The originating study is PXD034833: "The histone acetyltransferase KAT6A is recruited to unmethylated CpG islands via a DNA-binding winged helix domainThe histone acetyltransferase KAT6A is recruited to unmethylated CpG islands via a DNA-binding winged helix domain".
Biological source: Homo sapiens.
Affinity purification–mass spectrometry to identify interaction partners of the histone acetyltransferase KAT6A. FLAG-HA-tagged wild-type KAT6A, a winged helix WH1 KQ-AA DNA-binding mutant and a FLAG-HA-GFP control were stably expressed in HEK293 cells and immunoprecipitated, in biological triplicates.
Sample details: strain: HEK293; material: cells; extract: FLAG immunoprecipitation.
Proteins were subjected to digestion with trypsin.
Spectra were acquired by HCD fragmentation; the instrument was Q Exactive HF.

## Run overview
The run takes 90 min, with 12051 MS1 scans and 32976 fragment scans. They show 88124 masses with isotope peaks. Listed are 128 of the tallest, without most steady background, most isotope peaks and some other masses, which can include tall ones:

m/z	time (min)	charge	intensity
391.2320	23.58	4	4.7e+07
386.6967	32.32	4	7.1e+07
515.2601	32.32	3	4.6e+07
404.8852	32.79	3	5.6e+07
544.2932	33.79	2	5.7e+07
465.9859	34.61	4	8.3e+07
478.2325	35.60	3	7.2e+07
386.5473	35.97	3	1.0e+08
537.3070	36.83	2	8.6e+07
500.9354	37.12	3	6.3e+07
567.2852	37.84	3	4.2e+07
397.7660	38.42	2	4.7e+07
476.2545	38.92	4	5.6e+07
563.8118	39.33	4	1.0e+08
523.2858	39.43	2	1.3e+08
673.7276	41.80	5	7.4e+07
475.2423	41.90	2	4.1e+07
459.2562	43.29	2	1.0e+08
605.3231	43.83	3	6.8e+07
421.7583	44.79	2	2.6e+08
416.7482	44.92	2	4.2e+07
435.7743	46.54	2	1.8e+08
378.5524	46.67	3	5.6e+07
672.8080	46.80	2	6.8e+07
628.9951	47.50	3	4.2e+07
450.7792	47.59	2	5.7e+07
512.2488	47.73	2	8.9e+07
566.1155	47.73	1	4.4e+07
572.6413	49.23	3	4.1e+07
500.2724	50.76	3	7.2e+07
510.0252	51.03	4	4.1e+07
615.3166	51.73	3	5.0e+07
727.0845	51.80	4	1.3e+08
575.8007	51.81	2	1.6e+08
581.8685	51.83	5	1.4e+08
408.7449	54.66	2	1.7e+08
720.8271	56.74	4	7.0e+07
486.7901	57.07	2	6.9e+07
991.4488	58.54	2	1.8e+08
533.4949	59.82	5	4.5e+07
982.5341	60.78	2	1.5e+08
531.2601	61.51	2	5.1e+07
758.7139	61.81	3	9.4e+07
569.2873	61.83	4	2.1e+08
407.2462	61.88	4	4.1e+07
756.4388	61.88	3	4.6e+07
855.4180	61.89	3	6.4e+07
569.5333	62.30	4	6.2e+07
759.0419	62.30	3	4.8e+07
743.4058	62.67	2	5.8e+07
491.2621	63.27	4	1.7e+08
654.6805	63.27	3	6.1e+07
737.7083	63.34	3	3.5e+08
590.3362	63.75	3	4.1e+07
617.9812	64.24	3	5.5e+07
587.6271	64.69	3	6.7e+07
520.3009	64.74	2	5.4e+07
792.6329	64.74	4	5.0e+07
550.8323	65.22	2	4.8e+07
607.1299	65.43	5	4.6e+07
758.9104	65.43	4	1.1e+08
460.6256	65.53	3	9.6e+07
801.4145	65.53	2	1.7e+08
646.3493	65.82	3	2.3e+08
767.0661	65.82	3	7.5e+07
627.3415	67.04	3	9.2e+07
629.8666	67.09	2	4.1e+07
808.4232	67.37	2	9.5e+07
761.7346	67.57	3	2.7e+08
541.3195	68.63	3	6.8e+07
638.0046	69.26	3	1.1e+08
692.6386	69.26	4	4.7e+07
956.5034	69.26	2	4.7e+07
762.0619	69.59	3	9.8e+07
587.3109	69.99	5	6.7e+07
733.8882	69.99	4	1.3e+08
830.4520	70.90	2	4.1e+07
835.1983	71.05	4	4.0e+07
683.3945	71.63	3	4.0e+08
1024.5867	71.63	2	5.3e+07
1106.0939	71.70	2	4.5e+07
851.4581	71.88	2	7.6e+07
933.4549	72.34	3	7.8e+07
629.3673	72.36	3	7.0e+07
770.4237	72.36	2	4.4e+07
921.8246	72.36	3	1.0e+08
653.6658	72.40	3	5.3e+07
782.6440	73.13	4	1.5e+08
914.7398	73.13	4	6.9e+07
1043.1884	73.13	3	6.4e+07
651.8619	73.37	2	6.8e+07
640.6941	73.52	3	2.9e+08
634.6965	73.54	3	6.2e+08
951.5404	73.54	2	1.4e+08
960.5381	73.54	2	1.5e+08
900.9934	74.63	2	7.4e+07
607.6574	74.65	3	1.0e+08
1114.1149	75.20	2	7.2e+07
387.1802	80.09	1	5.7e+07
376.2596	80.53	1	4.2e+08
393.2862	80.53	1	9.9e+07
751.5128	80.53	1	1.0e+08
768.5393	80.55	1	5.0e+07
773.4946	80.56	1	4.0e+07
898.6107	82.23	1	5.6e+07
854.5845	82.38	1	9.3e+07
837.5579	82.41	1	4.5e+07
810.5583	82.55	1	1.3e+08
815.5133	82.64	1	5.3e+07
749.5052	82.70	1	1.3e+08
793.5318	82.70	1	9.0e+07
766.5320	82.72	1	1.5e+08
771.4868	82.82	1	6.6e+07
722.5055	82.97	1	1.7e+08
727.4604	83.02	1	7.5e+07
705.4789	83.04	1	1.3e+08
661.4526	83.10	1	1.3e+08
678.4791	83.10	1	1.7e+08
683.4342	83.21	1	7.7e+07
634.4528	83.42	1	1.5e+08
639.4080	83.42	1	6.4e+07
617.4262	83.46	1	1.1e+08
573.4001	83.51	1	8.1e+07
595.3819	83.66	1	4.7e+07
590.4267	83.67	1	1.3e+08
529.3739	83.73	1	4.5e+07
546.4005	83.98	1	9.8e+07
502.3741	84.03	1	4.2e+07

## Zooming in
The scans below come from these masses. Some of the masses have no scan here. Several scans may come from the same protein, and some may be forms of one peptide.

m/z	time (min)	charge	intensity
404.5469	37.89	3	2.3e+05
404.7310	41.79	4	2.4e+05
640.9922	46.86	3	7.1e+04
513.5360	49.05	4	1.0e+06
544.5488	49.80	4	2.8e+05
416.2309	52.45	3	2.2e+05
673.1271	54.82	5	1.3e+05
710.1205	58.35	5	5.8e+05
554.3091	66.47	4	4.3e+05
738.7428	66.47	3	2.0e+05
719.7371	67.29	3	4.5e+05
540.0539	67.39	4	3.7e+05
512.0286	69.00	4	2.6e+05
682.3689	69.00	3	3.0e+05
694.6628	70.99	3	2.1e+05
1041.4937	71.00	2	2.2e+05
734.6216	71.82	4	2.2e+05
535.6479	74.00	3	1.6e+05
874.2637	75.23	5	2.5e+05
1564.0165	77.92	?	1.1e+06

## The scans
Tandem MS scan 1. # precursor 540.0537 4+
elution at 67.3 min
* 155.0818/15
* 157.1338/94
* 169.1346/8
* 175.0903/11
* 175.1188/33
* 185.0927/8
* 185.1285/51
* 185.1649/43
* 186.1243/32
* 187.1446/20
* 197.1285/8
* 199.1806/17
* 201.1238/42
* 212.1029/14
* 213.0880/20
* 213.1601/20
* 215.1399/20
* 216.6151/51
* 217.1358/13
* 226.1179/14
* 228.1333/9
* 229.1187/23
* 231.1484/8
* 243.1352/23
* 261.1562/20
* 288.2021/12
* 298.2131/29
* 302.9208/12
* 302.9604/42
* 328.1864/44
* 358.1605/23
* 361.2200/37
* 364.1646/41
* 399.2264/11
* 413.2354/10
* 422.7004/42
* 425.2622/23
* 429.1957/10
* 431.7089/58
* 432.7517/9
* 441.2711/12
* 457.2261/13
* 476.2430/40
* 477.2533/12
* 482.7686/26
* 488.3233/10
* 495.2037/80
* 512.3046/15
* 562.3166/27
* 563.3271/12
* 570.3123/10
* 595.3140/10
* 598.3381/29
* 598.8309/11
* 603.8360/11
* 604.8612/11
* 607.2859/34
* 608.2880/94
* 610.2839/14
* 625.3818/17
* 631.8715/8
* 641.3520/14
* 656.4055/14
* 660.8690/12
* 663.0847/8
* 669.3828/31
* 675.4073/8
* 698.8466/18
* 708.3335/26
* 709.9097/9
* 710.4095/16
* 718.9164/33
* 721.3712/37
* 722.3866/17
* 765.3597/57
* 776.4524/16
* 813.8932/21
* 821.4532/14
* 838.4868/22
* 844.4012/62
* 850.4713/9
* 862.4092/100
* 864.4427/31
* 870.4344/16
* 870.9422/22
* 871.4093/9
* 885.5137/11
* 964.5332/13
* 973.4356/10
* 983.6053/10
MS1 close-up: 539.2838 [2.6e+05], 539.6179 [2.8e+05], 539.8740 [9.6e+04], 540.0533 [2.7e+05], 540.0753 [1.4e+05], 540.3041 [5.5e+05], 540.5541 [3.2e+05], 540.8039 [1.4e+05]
Peak assignments: y2 (261.1562), y3 (364.1646), y4 (495.2037), y5 (608.2880), y6 (721.3712), b4 (488.3233), b5 (625.3818), b7 (838.4868), b10++ (604.8612), b11++ (669.3828), b12++ (718.9164), b3-H2O++ (186.1243), b11-NH3++ (660.8690), b12-H2O++ (709.9097), b12-NH3++ (710.4095)
Likeliest peptide: KFLVHNVKELEVLLMCNK 0.99
Protein: Large ribosomal subunit protein eL32 (RPL32, P62910)

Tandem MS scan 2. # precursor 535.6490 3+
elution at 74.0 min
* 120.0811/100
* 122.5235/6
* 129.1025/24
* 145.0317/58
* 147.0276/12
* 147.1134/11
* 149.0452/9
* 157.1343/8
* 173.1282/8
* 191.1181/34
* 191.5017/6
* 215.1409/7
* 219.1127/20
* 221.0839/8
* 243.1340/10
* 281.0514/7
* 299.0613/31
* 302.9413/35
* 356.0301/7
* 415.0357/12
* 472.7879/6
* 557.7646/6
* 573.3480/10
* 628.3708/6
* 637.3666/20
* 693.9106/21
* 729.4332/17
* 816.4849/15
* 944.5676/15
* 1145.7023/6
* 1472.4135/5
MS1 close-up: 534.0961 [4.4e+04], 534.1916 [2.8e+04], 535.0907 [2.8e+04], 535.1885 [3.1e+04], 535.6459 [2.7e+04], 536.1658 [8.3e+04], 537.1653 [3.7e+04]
Peak assignments: y1 (147.1134), y7 (816.4849), y8 (944.5676), y8++ (472.7879), y11++ (637.3666), y12++ (693.9106), y13++ (729.4332), b2 (219.1127), y1-H2O (129.1025), y11-H2O++ (628.3708), a2 (191.1181), int(IE) (243.1340), immonium F (120.0811)
Likeliest peptide: FAIETVKNLLESLK 0.90
Protein: Poly(A) RNA polymerase, mitochondrial (MTPAP, Q9NVV4)

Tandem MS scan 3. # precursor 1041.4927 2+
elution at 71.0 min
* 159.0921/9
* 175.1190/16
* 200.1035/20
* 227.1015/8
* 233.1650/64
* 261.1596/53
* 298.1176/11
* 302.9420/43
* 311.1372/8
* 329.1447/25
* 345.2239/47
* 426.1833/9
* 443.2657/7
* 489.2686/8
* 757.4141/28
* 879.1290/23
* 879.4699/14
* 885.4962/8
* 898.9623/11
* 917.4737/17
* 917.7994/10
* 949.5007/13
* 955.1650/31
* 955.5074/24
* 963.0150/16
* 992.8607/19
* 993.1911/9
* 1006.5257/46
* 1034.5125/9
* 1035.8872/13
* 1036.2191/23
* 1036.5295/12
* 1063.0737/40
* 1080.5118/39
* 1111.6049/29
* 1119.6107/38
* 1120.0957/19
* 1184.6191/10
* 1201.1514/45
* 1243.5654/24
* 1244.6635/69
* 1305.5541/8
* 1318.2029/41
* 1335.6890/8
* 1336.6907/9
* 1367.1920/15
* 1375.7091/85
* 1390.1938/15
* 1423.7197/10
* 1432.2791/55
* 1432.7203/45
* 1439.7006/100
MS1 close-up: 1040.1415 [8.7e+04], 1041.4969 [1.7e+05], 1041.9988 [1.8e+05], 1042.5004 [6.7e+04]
Peak assignments: y1 (175.1190), y9 (1080.5118), y10 (1243.5654), y12 (1439.7006), b2 (200.1035), b3 (329.1447), b3-H2O (311.1372), immonium W (159.0921)
Likeliest peptide: AQEWQPVYPMSQLSFDR 0.90
Protein: Tyrosine-protein kinase JAK1 (JAK1, P23458)

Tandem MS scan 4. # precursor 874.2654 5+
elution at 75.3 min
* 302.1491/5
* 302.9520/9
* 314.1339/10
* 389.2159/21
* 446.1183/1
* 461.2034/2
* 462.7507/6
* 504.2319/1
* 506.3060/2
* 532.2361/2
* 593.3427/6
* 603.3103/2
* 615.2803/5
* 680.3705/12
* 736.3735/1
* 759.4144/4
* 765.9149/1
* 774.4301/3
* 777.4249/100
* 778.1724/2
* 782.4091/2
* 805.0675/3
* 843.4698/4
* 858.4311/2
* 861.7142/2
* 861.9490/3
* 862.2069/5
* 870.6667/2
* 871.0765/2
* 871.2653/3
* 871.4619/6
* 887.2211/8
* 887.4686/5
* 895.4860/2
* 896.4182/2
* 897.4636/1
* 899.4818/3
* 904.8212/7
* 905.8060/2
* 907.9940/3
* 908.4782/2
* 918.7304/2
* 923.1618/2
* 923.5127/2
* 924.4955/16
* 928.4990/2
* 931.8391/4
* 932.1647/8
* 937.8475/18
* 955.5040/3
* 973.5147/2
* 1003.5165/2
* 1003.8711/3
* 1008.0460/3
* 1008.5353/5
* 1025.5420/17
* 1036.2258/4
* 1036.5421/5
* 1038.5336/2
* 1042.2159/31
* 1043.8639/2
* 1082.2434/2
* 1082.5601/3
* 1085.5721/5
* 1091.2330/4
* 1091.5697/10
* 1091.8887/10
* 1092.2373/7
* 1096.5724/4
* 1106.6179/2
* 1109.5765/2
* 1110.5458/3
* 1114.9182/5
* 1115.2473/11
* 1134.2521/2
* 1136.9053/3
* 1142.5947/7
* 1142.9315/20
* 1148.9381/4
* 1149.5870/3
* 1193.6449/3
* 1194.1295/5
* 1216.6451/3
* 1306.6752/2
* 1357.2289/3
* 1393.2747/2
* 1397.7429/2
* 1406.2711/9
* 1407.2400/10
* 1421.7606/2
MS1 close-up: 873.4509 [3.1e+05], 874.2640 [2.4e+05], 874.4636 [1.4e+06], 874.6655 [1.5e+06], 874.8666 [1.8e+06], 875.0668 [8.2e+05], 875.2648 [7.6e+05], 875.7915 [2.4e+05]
Peak assignments: y4 (506.3060), y5 (593.3427), y6 (680.3705), y7 (777.4249), y7++ (389.2159), y8 (924.4955), y8++ (462.7507), y9 (1025.5420), y10 (1096.5724), b5 (504.2319), b6 (603.3103), b9 (973.5147), b11 (1216.6451), b15++ (843.4698), b16++ (907.9940), b18++ (1008.0460), b21++ (1193.6449), b25+++ (904.8212), b26++ (1406.2711), b26+++ (937.8475), b28+++ (1003.8711), b29+++ (1042.2159), b30+++ (1091.2330), b31+++ (1114.9182), y7-H2O (759.4144), b9-H2O (955.5040), b16-NH3++ (899.4818), b26-NH3++ (1397.7429), parent-H2O^5 (870.6667), int(PTD) (314.1339), int(PTDF) (461.2034), int(PTDFA) (532.2361), b30+++ M+1 (1091.5697), b31+++ M+1 (1115.2473)
Likeliest peptide: SLSDTVEKLKDEVLKETVSQRPGATVPTDFATFPSSAFLR 0.90
Protein: Dynactin subunit 1 (DCTN1, Q14203)

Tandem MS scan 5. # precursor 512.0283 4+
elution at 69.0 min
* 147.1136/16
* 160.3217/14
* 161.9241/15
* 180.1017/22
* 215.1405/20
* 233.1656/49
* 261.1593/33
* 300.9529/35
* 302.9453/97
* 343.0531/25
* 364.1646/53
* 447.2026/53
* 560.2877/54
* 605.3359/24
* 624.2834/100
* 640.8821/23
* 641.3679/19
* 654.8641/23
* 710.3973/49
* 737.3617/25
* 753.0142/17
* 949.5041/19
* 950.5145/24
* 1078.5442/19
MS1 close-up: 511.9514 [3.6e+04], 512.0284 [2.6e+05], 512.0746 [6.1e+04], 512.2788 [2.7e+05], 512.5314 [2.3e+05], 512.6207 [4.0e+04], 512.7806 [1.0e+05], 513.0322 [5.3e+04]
Peak assignments: y1 (147.1136), y3 (364.1646), y5 (624.2834), y6 (737.3617), y9 (1078.5442), y16++ (949.5041), b2 (261.1593), b6 (710.3973), b10++ (605.3359), b11++ (654.8641), y4-CH4SO (447.2026), y5-CH4SO (560.2877), b8-NH3 (950.5145), a2 (233.1656)
Likeliest peptide: FLVHNVKELEVLLM[Oxidation]CNK 0.99
Protein: Large ribosomal subunit protein eL32 (RPL32, P62910)

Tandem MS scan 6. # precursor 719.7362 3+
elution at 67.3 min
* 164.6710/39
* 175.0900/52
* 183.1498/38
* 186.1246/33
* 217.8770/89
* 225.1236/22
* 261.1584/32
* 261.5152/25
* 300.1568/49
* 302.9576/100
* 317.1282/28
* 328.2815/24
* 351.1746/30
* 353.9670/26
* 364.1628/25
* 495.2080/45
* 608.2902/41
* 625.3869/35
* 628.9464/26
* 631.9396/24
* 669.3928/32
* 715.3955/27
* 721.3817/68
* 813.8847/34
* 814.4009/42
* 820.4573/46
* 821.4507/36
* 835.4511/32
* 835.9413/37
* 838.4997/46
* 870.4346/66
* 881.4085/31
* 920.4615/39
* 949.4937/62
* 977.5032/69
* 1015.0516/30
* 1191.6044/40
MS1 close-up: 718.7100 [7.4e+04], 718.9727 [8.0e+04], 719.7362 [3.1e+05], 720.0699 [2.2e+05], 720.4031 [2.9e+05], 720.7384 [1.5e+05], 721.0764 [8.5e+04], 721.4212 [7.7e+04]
The same neutral mass as scan 1, in a different charge state and at about the same time. Recurring here: scan 1's b5, b7, b11++, y2, y3, y4, y5 and y6.
Peak assignments: y2 (261.1584), y3 (364.1628), y4 (495.2080), y5 (608.2902), y6 (721.3817), y7 (820.4573), y8 (949.4937), y10 (1191.6044), y14++ (835.4511), y17++ (1015.0516), b5 (625.3869), b7 (838.4997), b11++ (669.3928), b3-H2O++ (186.1246)
Likeliest peptide: KFLVHNVKELEVLLMCNK 0.99
Protein: Large ribosomal subunit protein eL32 (RPL32, P62910)

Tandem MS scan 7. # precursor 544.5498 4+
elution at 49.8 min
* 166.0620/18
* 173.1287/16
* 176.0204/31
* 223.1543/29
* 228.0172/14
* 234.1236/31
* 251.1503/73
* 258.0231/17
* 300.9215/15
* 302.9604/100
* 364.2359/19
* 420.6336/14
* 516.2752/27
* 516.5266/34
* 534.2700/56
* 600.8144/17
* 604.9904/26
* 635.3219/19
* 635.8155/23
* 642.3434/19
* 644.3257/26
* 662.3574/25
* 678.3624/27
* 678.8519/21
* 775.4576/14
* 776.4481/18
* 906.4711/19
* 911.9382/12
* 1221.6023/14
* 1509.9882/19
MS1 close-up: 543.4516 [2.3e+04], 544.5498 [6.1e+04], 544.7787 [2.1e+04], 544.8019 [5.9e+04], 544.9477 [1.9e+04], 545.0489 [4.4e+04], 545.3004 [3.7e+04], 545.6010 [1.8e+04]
Peak assignments: y5 (534.2700), y6 (662.3574), y7 (775.4576), y12++ (678.3624), y16++ (906.4711), y17+++ (642.3434), y18++++ (516.2752), b2 (251.1503), b3 (364.2359), b10++ (600.8144), b11++ (644.3257), b11-H2O++ (635.3219), b11-NH3++ (635.8155), a2 (223.1543), y18++++ M+1 (516.5266)
Likeliest peptide: LHISQLQHENSILKGAQMK 0.90
Protein: Dynactin subunit 1 (DCTN1, Q14203)

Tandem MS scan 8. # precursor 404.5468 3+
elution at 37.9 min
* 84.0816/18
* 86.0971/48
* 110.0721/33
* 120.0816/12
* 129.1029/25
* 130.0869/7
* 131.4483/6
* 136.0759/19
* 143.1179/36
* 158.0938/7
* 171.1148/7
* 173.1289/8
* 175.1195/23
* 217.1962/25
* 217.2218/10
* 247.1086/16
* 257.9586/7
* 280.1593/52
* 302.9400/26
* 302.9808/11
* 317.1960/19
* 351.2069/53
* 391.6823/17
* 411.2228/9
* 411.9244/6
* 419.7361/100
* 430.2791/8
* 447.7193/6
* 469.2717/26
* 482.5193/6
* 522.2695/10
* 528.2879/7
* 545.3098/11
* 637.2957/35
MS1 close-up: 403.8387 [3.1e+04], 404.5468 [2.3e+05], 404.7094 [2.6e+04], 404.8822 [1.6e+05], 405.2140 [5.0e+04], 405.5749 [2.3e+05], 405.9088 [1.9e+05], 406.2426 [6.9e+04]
Peak assignments: y1 (175.1195), y3 (317.1960), y4 (430.2791), y5 (545.3098), y6++ (351.2069), y7++ (419.7361), y7+++ (280.1593), y8++ (469.2717), b6++ (391.6823), y1-NH3 (158.0938), y7-NH3++ (411.2228), a2 (247.1086), immonium L/I (86.0971), immonium H (110.0721), immonium Y (136.0759)
Likeliest peptide: [Gln->pyro-Glu]-QYVHRDLAAR 0.99
Protein: Tyrosine-protein kinase JAK1 (JAK1, P23458)

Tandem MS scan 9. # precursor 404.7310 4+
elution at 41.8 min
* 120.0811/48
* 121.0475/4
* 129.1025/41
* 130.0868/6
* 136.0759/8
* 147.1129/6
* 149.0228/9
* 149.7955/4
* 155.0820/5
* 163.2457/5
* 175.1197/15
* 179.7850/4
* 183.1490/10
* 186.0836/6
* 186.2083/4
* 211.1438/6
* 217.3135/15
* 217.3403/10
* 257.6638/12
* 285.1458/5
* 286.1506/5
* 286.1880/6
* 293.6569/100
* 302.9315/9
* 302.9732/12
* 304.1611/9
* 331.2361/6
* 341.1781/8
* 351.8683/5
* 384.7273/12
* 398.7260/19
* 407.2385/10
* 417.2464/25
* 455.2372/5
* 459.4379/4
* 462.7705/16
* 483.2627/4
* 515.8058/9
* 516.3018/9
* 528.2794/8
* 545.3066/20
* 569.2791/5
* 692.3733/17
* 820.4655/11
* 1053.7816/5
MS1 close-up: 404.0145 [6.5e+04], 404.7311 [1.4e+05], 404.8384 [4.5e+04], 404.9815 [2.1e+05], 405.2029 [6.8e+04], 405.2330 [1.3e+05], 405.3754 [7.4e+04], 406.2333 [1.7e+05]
Peak assignments: y1 (175.1197), y2 (304.1611), y3 (417.2464), y4 (545.3066), y5 (692.3733), y6 (820.4655), y8++ (515.8058), b5++ (293.6569), b7++ (398.7260), b8++ (462.7705), y2-H2O (286.1506), y4-NH3 (528.2794), b5-NH3 (569.2791), b5-NH3++ (285.1458), int(PL-CO) (183.1490), int(PL) (211.1438), immonium F (120.0811)
Likeliest peptide: RGRTDPLKFQIER 0.99
Protein: Large ribosomal subunit protein bL19m (MRPL19, P49406)

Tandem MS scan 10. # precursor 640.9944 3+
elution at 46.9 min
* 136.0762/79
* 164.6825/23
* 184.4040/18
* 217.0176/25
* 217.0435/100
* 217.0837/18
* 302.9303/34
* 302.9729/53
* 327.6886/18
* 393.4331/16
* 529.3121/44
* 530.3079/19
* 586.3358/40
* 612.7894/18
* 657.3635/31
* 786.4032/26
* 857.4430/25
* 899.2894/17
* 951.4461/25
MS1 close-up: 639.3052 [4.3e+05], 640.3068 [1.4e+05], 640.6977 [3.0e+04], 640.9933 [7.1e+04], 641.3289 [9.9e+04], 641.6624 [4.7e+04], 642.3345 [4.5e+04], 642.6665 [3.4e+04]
Peak assignments: y4 (529.3121), y5 (657.3635), y6 (786.4032), y7 (857.4430), b8 (951.4461), immonium Y (136.0762)
Likeliest peptide: NSEKYLSELAEQPERK 0.90
Protein: Histone acetyltransferase KAT8 (KAT8, Q9H7Z6)

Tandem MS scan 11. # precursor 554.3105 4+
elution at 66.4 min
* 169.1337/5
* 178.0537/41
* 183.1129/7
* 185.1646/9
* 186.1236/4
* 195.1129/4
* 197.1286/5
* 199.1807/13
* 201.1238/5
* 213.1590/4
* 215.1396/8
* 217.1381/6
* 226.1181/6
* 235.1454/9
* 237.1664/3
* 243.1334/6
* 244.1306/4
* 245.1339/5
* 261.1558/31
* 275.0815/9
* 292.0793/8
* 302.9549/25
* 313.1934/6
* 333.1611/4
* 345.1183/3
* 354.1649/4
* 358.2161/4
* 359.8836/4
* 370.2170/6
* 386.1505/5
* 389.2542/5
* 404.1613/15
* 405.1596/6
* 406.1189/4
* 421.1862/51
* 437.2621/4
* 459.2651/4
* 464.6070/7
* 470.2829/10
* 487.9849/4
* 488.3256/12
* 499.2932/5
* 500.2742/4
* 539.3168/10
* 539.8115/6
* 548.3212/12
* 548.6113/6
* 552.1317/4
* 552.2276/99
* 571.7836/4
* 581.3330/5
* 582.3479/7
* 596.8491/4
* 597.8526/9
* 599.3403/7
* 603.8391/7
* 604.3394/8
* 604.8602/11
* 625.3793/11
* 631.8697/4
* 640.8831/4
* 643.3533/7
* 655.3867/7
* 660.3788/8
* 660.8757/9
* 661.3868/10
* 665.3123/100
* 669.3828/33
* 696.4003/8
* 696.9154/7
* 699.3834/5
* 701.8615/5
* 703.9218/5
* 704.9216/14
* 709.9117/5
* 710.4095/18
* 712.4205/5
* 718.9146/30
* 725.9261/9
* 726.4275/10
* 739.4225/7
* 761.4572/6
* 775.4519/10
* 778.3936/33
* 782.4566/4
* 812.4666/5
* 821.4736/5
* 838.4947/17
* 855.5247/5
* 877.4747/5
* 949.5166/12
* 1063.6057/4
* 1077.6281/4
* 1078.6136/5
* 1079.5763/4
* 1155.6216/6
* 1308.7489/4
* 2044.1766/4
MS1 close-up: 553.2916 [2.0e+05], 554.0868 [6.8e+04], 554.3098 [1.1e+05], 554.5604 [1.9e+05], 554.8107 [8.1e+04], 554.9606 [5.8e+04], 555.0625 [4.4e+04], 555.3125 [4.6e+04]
Against scan 6, the neutral mass is about 57.03 Da heavier. Shared peaks include scan 6's b5, b7, b11++ and y2. Shifted by that mass: scan 6's y3 to 421.1862, y4 to 552.2276, y5 to 665.3123, y6 to 778.3936, y7 to 877.4747.
Peak assignments: y2 (261.1558), y3 (421.1862), y4 (552.2276), y5 (665.3123), y5++ (333.1611), y6 (778.3936), y7 (877.4747), b3 (389.2542), b4 (488.3256), b5 (625.3793), b5++ (313.1934), b6 (739.4225), b6++ (370.2170), b7 (838.4947), b9++ (548.3212), b10++ (604.8602), b11++ (669.3828), b12++ (718.9146), b13++ (775.4519), y2-NH3 (244.1306), y3-NH3 (404.1613), b3-H2O++ (186.1236), b7-NH3 (821.4736), b9-H2O (1077.6281), b9-NH3 (1078.6136), b9-H2O++ (539.3168), b9-NH3++ (539.8115), b11-H2O++ (660.3788), b11-NH3++ (660.8757), b12-H2O++ (709.9117), b12-NH3++ (710.4095), int(LV-CO) (185.1646), int(LV) (213.1590), int(EL-CO) (215.1396), int(LM-CO) (217.1381), int(EL) (243.1334), int(LM) (245.1339), int(C[Carbamidomethyl]N) (275.0815), int(MC[Carbamidomethyl]) (292.0793), int(LLM) (358.2161), int(LMC[Carbamidomethyl]) (405.1596), int(MC[Carbamidomethyl]N) (406.1189), int(KELE) (500.2742)
Likeliest peptide: KFLVHNVKELEVLLMC[Carbamidomethyl]NK 0.99
Protein: Large ribosomal subunit protein eL32 (RPL32, P62910)

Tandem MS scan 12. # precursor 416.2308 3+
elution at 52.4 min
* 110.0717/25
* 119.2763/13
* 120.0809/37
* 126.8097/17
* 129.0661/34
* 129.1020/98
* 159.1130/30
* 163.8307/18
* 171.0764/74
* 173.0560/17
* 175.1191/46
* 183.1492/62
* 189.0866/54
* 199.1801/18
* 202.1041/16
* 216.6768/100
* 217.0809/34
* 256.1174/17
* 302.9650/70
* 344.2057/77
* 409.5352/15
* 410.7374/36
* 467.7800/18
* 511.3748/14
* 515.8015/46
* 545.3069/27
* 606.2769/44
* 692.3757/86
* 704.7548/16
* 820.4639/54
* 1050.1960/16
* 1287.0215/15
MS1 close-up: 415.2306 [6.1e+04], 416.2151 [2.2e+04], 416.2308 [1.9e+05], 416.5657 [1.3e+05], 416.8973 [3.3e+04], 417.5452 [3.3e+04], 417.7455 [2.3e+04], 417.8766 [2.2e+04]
Relative to scan 9, this peptide measures about 369.22 Da lighter. The peaks in common include scan 9's y1, y4, y5, y6 and y8++.
Peak assignments: y1 (175.1191), y4 (545.3069), y5 (692.3757), y6 (820.4639), y6++ (410.7374), y8++ (515.8015), y8+++ (344.2057), b2 (217.0809), a2 (189.0866), immonium F (120.0809)
Likeliest peptide: TDPLKFQIER 0.99
Protein: Large ribosomal subunit protein bL19m (MRPL19, P49406)

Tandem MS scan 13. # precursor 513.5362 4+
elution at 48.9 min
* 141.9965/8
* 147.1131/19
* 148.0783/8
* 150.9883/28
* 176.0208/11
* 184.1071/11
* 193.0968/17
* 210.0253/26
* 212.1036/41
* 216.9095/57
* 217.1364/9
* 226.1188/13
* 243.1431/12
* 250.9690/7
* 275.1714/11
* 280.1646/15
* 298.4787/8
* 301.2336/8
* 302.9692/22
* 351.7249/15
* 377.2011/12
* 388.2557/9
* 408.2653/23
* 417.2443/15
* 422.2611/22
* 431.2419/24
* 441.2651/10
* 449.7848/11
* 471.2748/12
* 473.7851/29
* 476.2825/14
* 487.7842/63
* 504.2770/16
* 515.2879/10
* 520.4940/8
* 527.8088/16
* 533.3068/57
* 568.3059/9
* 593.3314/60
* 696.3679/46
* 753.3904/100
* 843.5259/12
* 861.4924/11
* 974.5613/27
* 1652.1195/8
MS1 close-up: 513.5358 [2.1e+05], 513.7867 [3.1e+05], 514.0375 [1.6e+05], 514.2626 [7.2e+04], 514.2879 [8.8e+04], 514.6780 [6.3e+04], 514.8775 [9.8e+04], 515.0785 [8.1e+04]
Peak assignments: y1 (147.1131), y4 (476.2825), y5 (533.3068), y6 (696.3679), y7 (753.3904), y7++ (377.2011), b7 (843.5259), b7++ (422.2611), b8 (974.5613), b8++ (487.7842), b10++ (593.3314), int(PN-CO) (184.1071), int(PN) (212.1036), int(NK) (243.1431)
Likeliest peptide: RFKGQILMPNIGYGSNKK 0.90
Protein: Large ribosomal subunit protein eL32 (RPL32, P62910)

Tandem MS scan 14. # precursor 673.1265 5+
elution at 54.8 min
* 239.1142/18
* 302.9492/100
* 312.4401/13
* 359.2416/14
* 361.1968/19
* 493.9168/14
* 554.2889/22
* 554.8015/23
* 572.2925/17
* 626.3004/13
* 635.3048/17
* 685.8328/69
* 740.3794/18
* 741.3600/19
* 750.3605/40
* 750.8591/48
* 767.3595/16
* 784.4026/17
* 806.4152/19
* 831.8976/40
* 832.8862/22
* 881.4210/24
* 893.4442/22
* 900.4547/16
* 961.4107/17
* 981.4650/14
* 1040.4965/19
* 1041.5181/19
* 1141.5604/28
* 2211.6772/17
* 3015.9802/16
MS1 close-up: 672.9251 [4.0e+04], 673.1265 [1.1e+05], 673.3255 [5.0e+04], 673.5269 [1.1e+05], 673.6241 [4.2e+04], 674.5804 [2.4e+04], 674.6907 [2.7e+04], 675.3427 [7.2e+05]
Peak assignments: no assignments
Likeliest peptide: unknown

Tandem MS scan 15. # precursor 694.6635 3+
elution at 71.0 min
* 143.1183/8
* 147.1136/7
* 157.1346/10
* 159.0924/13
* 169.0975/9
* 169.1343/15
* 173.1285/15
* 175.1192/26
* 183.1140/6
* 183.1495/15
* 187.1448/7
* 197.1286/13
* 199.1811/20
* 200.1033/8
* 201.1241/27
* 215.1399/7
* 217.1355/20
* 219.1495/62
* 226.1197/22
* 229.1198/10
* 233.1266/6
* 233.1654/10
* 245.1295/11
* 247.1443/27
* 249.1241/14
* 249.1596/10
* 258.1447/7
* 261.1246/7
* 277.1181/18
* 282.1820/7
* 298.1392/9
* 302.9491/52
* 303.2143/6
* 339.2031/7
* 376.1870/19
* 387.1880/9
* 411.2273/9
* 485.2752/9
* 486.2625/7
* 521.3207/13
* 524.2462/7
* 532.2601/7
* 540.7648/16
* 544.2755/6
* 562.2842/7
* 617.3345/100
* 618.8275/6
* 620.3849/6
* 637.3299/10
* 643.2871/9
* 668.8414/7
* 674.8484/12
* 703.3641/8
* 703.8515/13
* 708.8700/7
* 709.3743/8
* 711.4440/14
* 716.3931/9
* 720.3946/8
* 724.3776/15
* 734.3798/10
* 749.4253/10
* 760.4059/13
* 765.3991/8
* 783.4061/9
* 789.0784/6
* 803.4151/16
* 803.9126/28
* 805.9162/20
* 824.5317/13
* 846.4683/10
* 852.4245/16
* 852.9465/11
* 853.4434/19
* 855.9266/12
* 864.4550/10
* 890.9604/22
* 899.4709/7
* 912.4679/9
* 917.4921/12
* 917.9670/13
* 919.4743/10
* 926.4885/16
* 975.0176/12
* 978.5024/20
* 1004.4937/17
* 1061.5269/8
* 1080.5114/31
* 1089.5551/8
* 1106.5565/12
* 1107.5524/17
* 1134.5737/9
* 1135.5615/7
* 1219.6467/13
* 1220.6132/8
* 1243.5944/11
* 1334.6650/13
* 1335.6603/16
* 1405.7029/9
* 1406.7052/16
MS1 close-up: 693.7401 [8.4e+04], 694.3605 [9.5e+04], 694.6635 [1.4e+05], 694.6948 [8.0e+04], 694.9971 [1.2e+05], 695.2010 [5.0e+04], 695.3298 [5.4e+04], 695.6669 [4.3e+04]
Same neutral mass as scan 3, at another charge and at about the same time. Shared peaks include that scan's b2, y1 and y9.
Peak assignments: y1 (175.1192), y4 (524.2462), y5 (637.3299), y6 (765.3991), y7 (852.4245), y9 (1080.5114), y9++ (540.7648), y10 (1243.5944), b2 (200.1033), b5 (643.2871), immonium W (159.0924)
Likeliest peptide: AQEWQPVYPMSQLSFDR 0.90
Protein: Tyrosine-protein kinase JAK1 (JAK1, P23458)

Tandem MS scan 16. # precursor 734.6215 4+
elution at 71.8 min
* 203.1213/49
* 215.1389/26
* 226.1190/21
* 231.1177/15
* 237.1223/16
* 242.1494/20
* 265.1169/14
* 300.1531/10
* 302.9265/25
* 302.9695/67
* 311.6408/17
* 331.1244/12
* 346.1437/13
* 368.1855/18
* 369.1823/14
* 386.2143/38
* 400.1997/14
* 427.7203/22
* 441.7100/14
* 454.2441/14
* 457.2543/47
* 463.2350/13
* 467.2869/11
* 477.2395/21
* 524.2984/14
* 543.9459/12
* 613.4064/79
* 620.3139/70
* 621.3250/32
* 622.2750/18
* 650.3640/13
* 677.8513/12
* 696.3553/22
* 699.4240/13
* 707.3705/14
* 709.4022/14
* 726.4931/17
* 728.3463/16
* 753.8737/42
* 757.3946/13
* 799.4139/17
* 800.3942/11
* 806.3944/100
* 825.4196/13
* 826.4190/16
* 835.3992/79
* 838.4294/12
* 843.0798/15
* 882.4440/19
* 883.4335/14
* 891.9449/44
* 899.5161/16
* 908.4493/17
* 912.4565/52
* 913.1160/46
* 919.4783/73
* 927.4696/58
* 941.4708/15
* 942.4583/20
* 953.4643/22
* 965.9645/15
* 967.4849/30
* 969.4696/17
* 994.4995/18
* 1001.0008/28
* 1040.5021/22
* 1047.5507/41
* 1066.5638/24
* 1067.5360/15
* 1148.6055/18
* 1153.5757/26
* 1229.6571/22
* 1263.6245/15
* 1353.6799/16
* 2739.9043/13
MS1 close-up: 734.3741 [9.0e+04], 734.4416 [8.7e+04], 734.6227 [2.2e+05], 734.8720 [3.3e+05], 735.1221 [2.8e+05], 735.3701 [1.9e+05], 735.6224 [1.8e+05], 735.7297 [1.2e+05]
Peak assignments: y3 (386.2143), y4 (457.2543), y5 (620.3139), y6 (806.3944), y7 (919.4783), y8++ (524.2984), y9 (1148.6055), y11++ (696.3553), y12++ (753.8737), y13++ (835.3992), y14++ (891.9449), y15++ (927.4696), y16++ (1001.0008), y22+++ (912.4565), y23+++ (941.4708), b10 (1153.5757), y3-NH3 (369.1823), y14-NH3++ (883.4335), int(LWY) (463.2350), int(PLC[Carbamidomethyl]HN) (622.2750)
Likeliest peptide: ISPLC[Carbamidomethyl]HNLFALYDENTKLWYAPNR 0.99
Protein: Tyrosine-protein kinase JAK1 (JAK1, P23458)

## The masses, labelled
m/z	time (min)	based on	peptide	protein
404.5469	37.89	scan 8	[Gln->pyro-Glu]-QYVHRDLAAR	JAK1
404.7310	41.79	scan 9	RGRTDPLKFQIER	MRPL19
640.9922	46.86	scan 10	NSEKYLSELAEQPERK	KAT8
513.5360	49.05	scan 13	RFKGQILMPNIGYGSNKK	RPL32
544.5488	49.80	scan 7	LHISQLQHENSILKGAQMK	DCTN1
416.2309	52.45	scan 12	TDPLKFQIER	MRPL19
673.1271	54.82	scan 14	unknown	-
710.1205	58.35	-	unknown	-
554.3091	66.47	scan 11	KFLVHNVKELEVLLMC[Carbamidomethyl]NK	RPL32
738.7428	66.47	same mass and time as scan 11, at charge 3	KFLVHNVKELEVLLMC[Carbamidomethyl]NK	RPL32
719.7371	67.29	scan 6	KFLVHNVKELEVLLMCNK	RPL32
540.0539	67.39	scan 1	KFLVHNVKELEVLLMCNK	RPL32
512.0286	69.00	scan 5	FLVHNVKELEVLLM[Oxidation]CNK	RPL32
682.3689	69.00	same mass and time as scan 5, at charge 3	FLVHNVKELEVLLM[Oxidation]CNK	RPL32
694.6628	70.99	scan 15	AQEWQPVYPMSQLSFDR	JAK1
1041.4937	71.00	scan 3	AQEWQPVYPMSQLSFDR	JAK1
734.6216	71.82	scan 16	ISPLC[Carbamidomethyl]HNLFALYDENTKLWYAPNR	JAK1
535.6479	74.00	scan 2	FAIETVKNLLESLK	MTPAP
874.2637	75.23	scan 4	SLSDTVEKLKDEVLKETVSQRPGATVPTDFATFPSSAFLR	DCTN1
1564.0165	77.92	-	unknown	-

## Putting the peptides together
- Scans 1, 5, 6, 11 and 13: 3 peptides of Large ribosomal subunit protein eL32 (RPL32, P62910). These scans cover residues 48-65 and 76-93 of its 135 residues.
- Scans 3, 8, 15 and 16: 3 peptides of Tyrosine-protein kinase JAK1 (JAK1, P23458). These scans cover residues 70-93, 561-577 and 998-1007 of its 1154 residues.
- Scans 4 and 7: 2 peptides of Dynactin subunit 1 (DCTN1, Q14203). These scans cover residues 1102-1120 and 1194-1233 of its 1278 residues.
- Scans 9 and 12: 2 peptides of Large ribosomal subunit protein bL19m (MRPL19, P49406). These scans cover residues 84-96 of its 292 residues.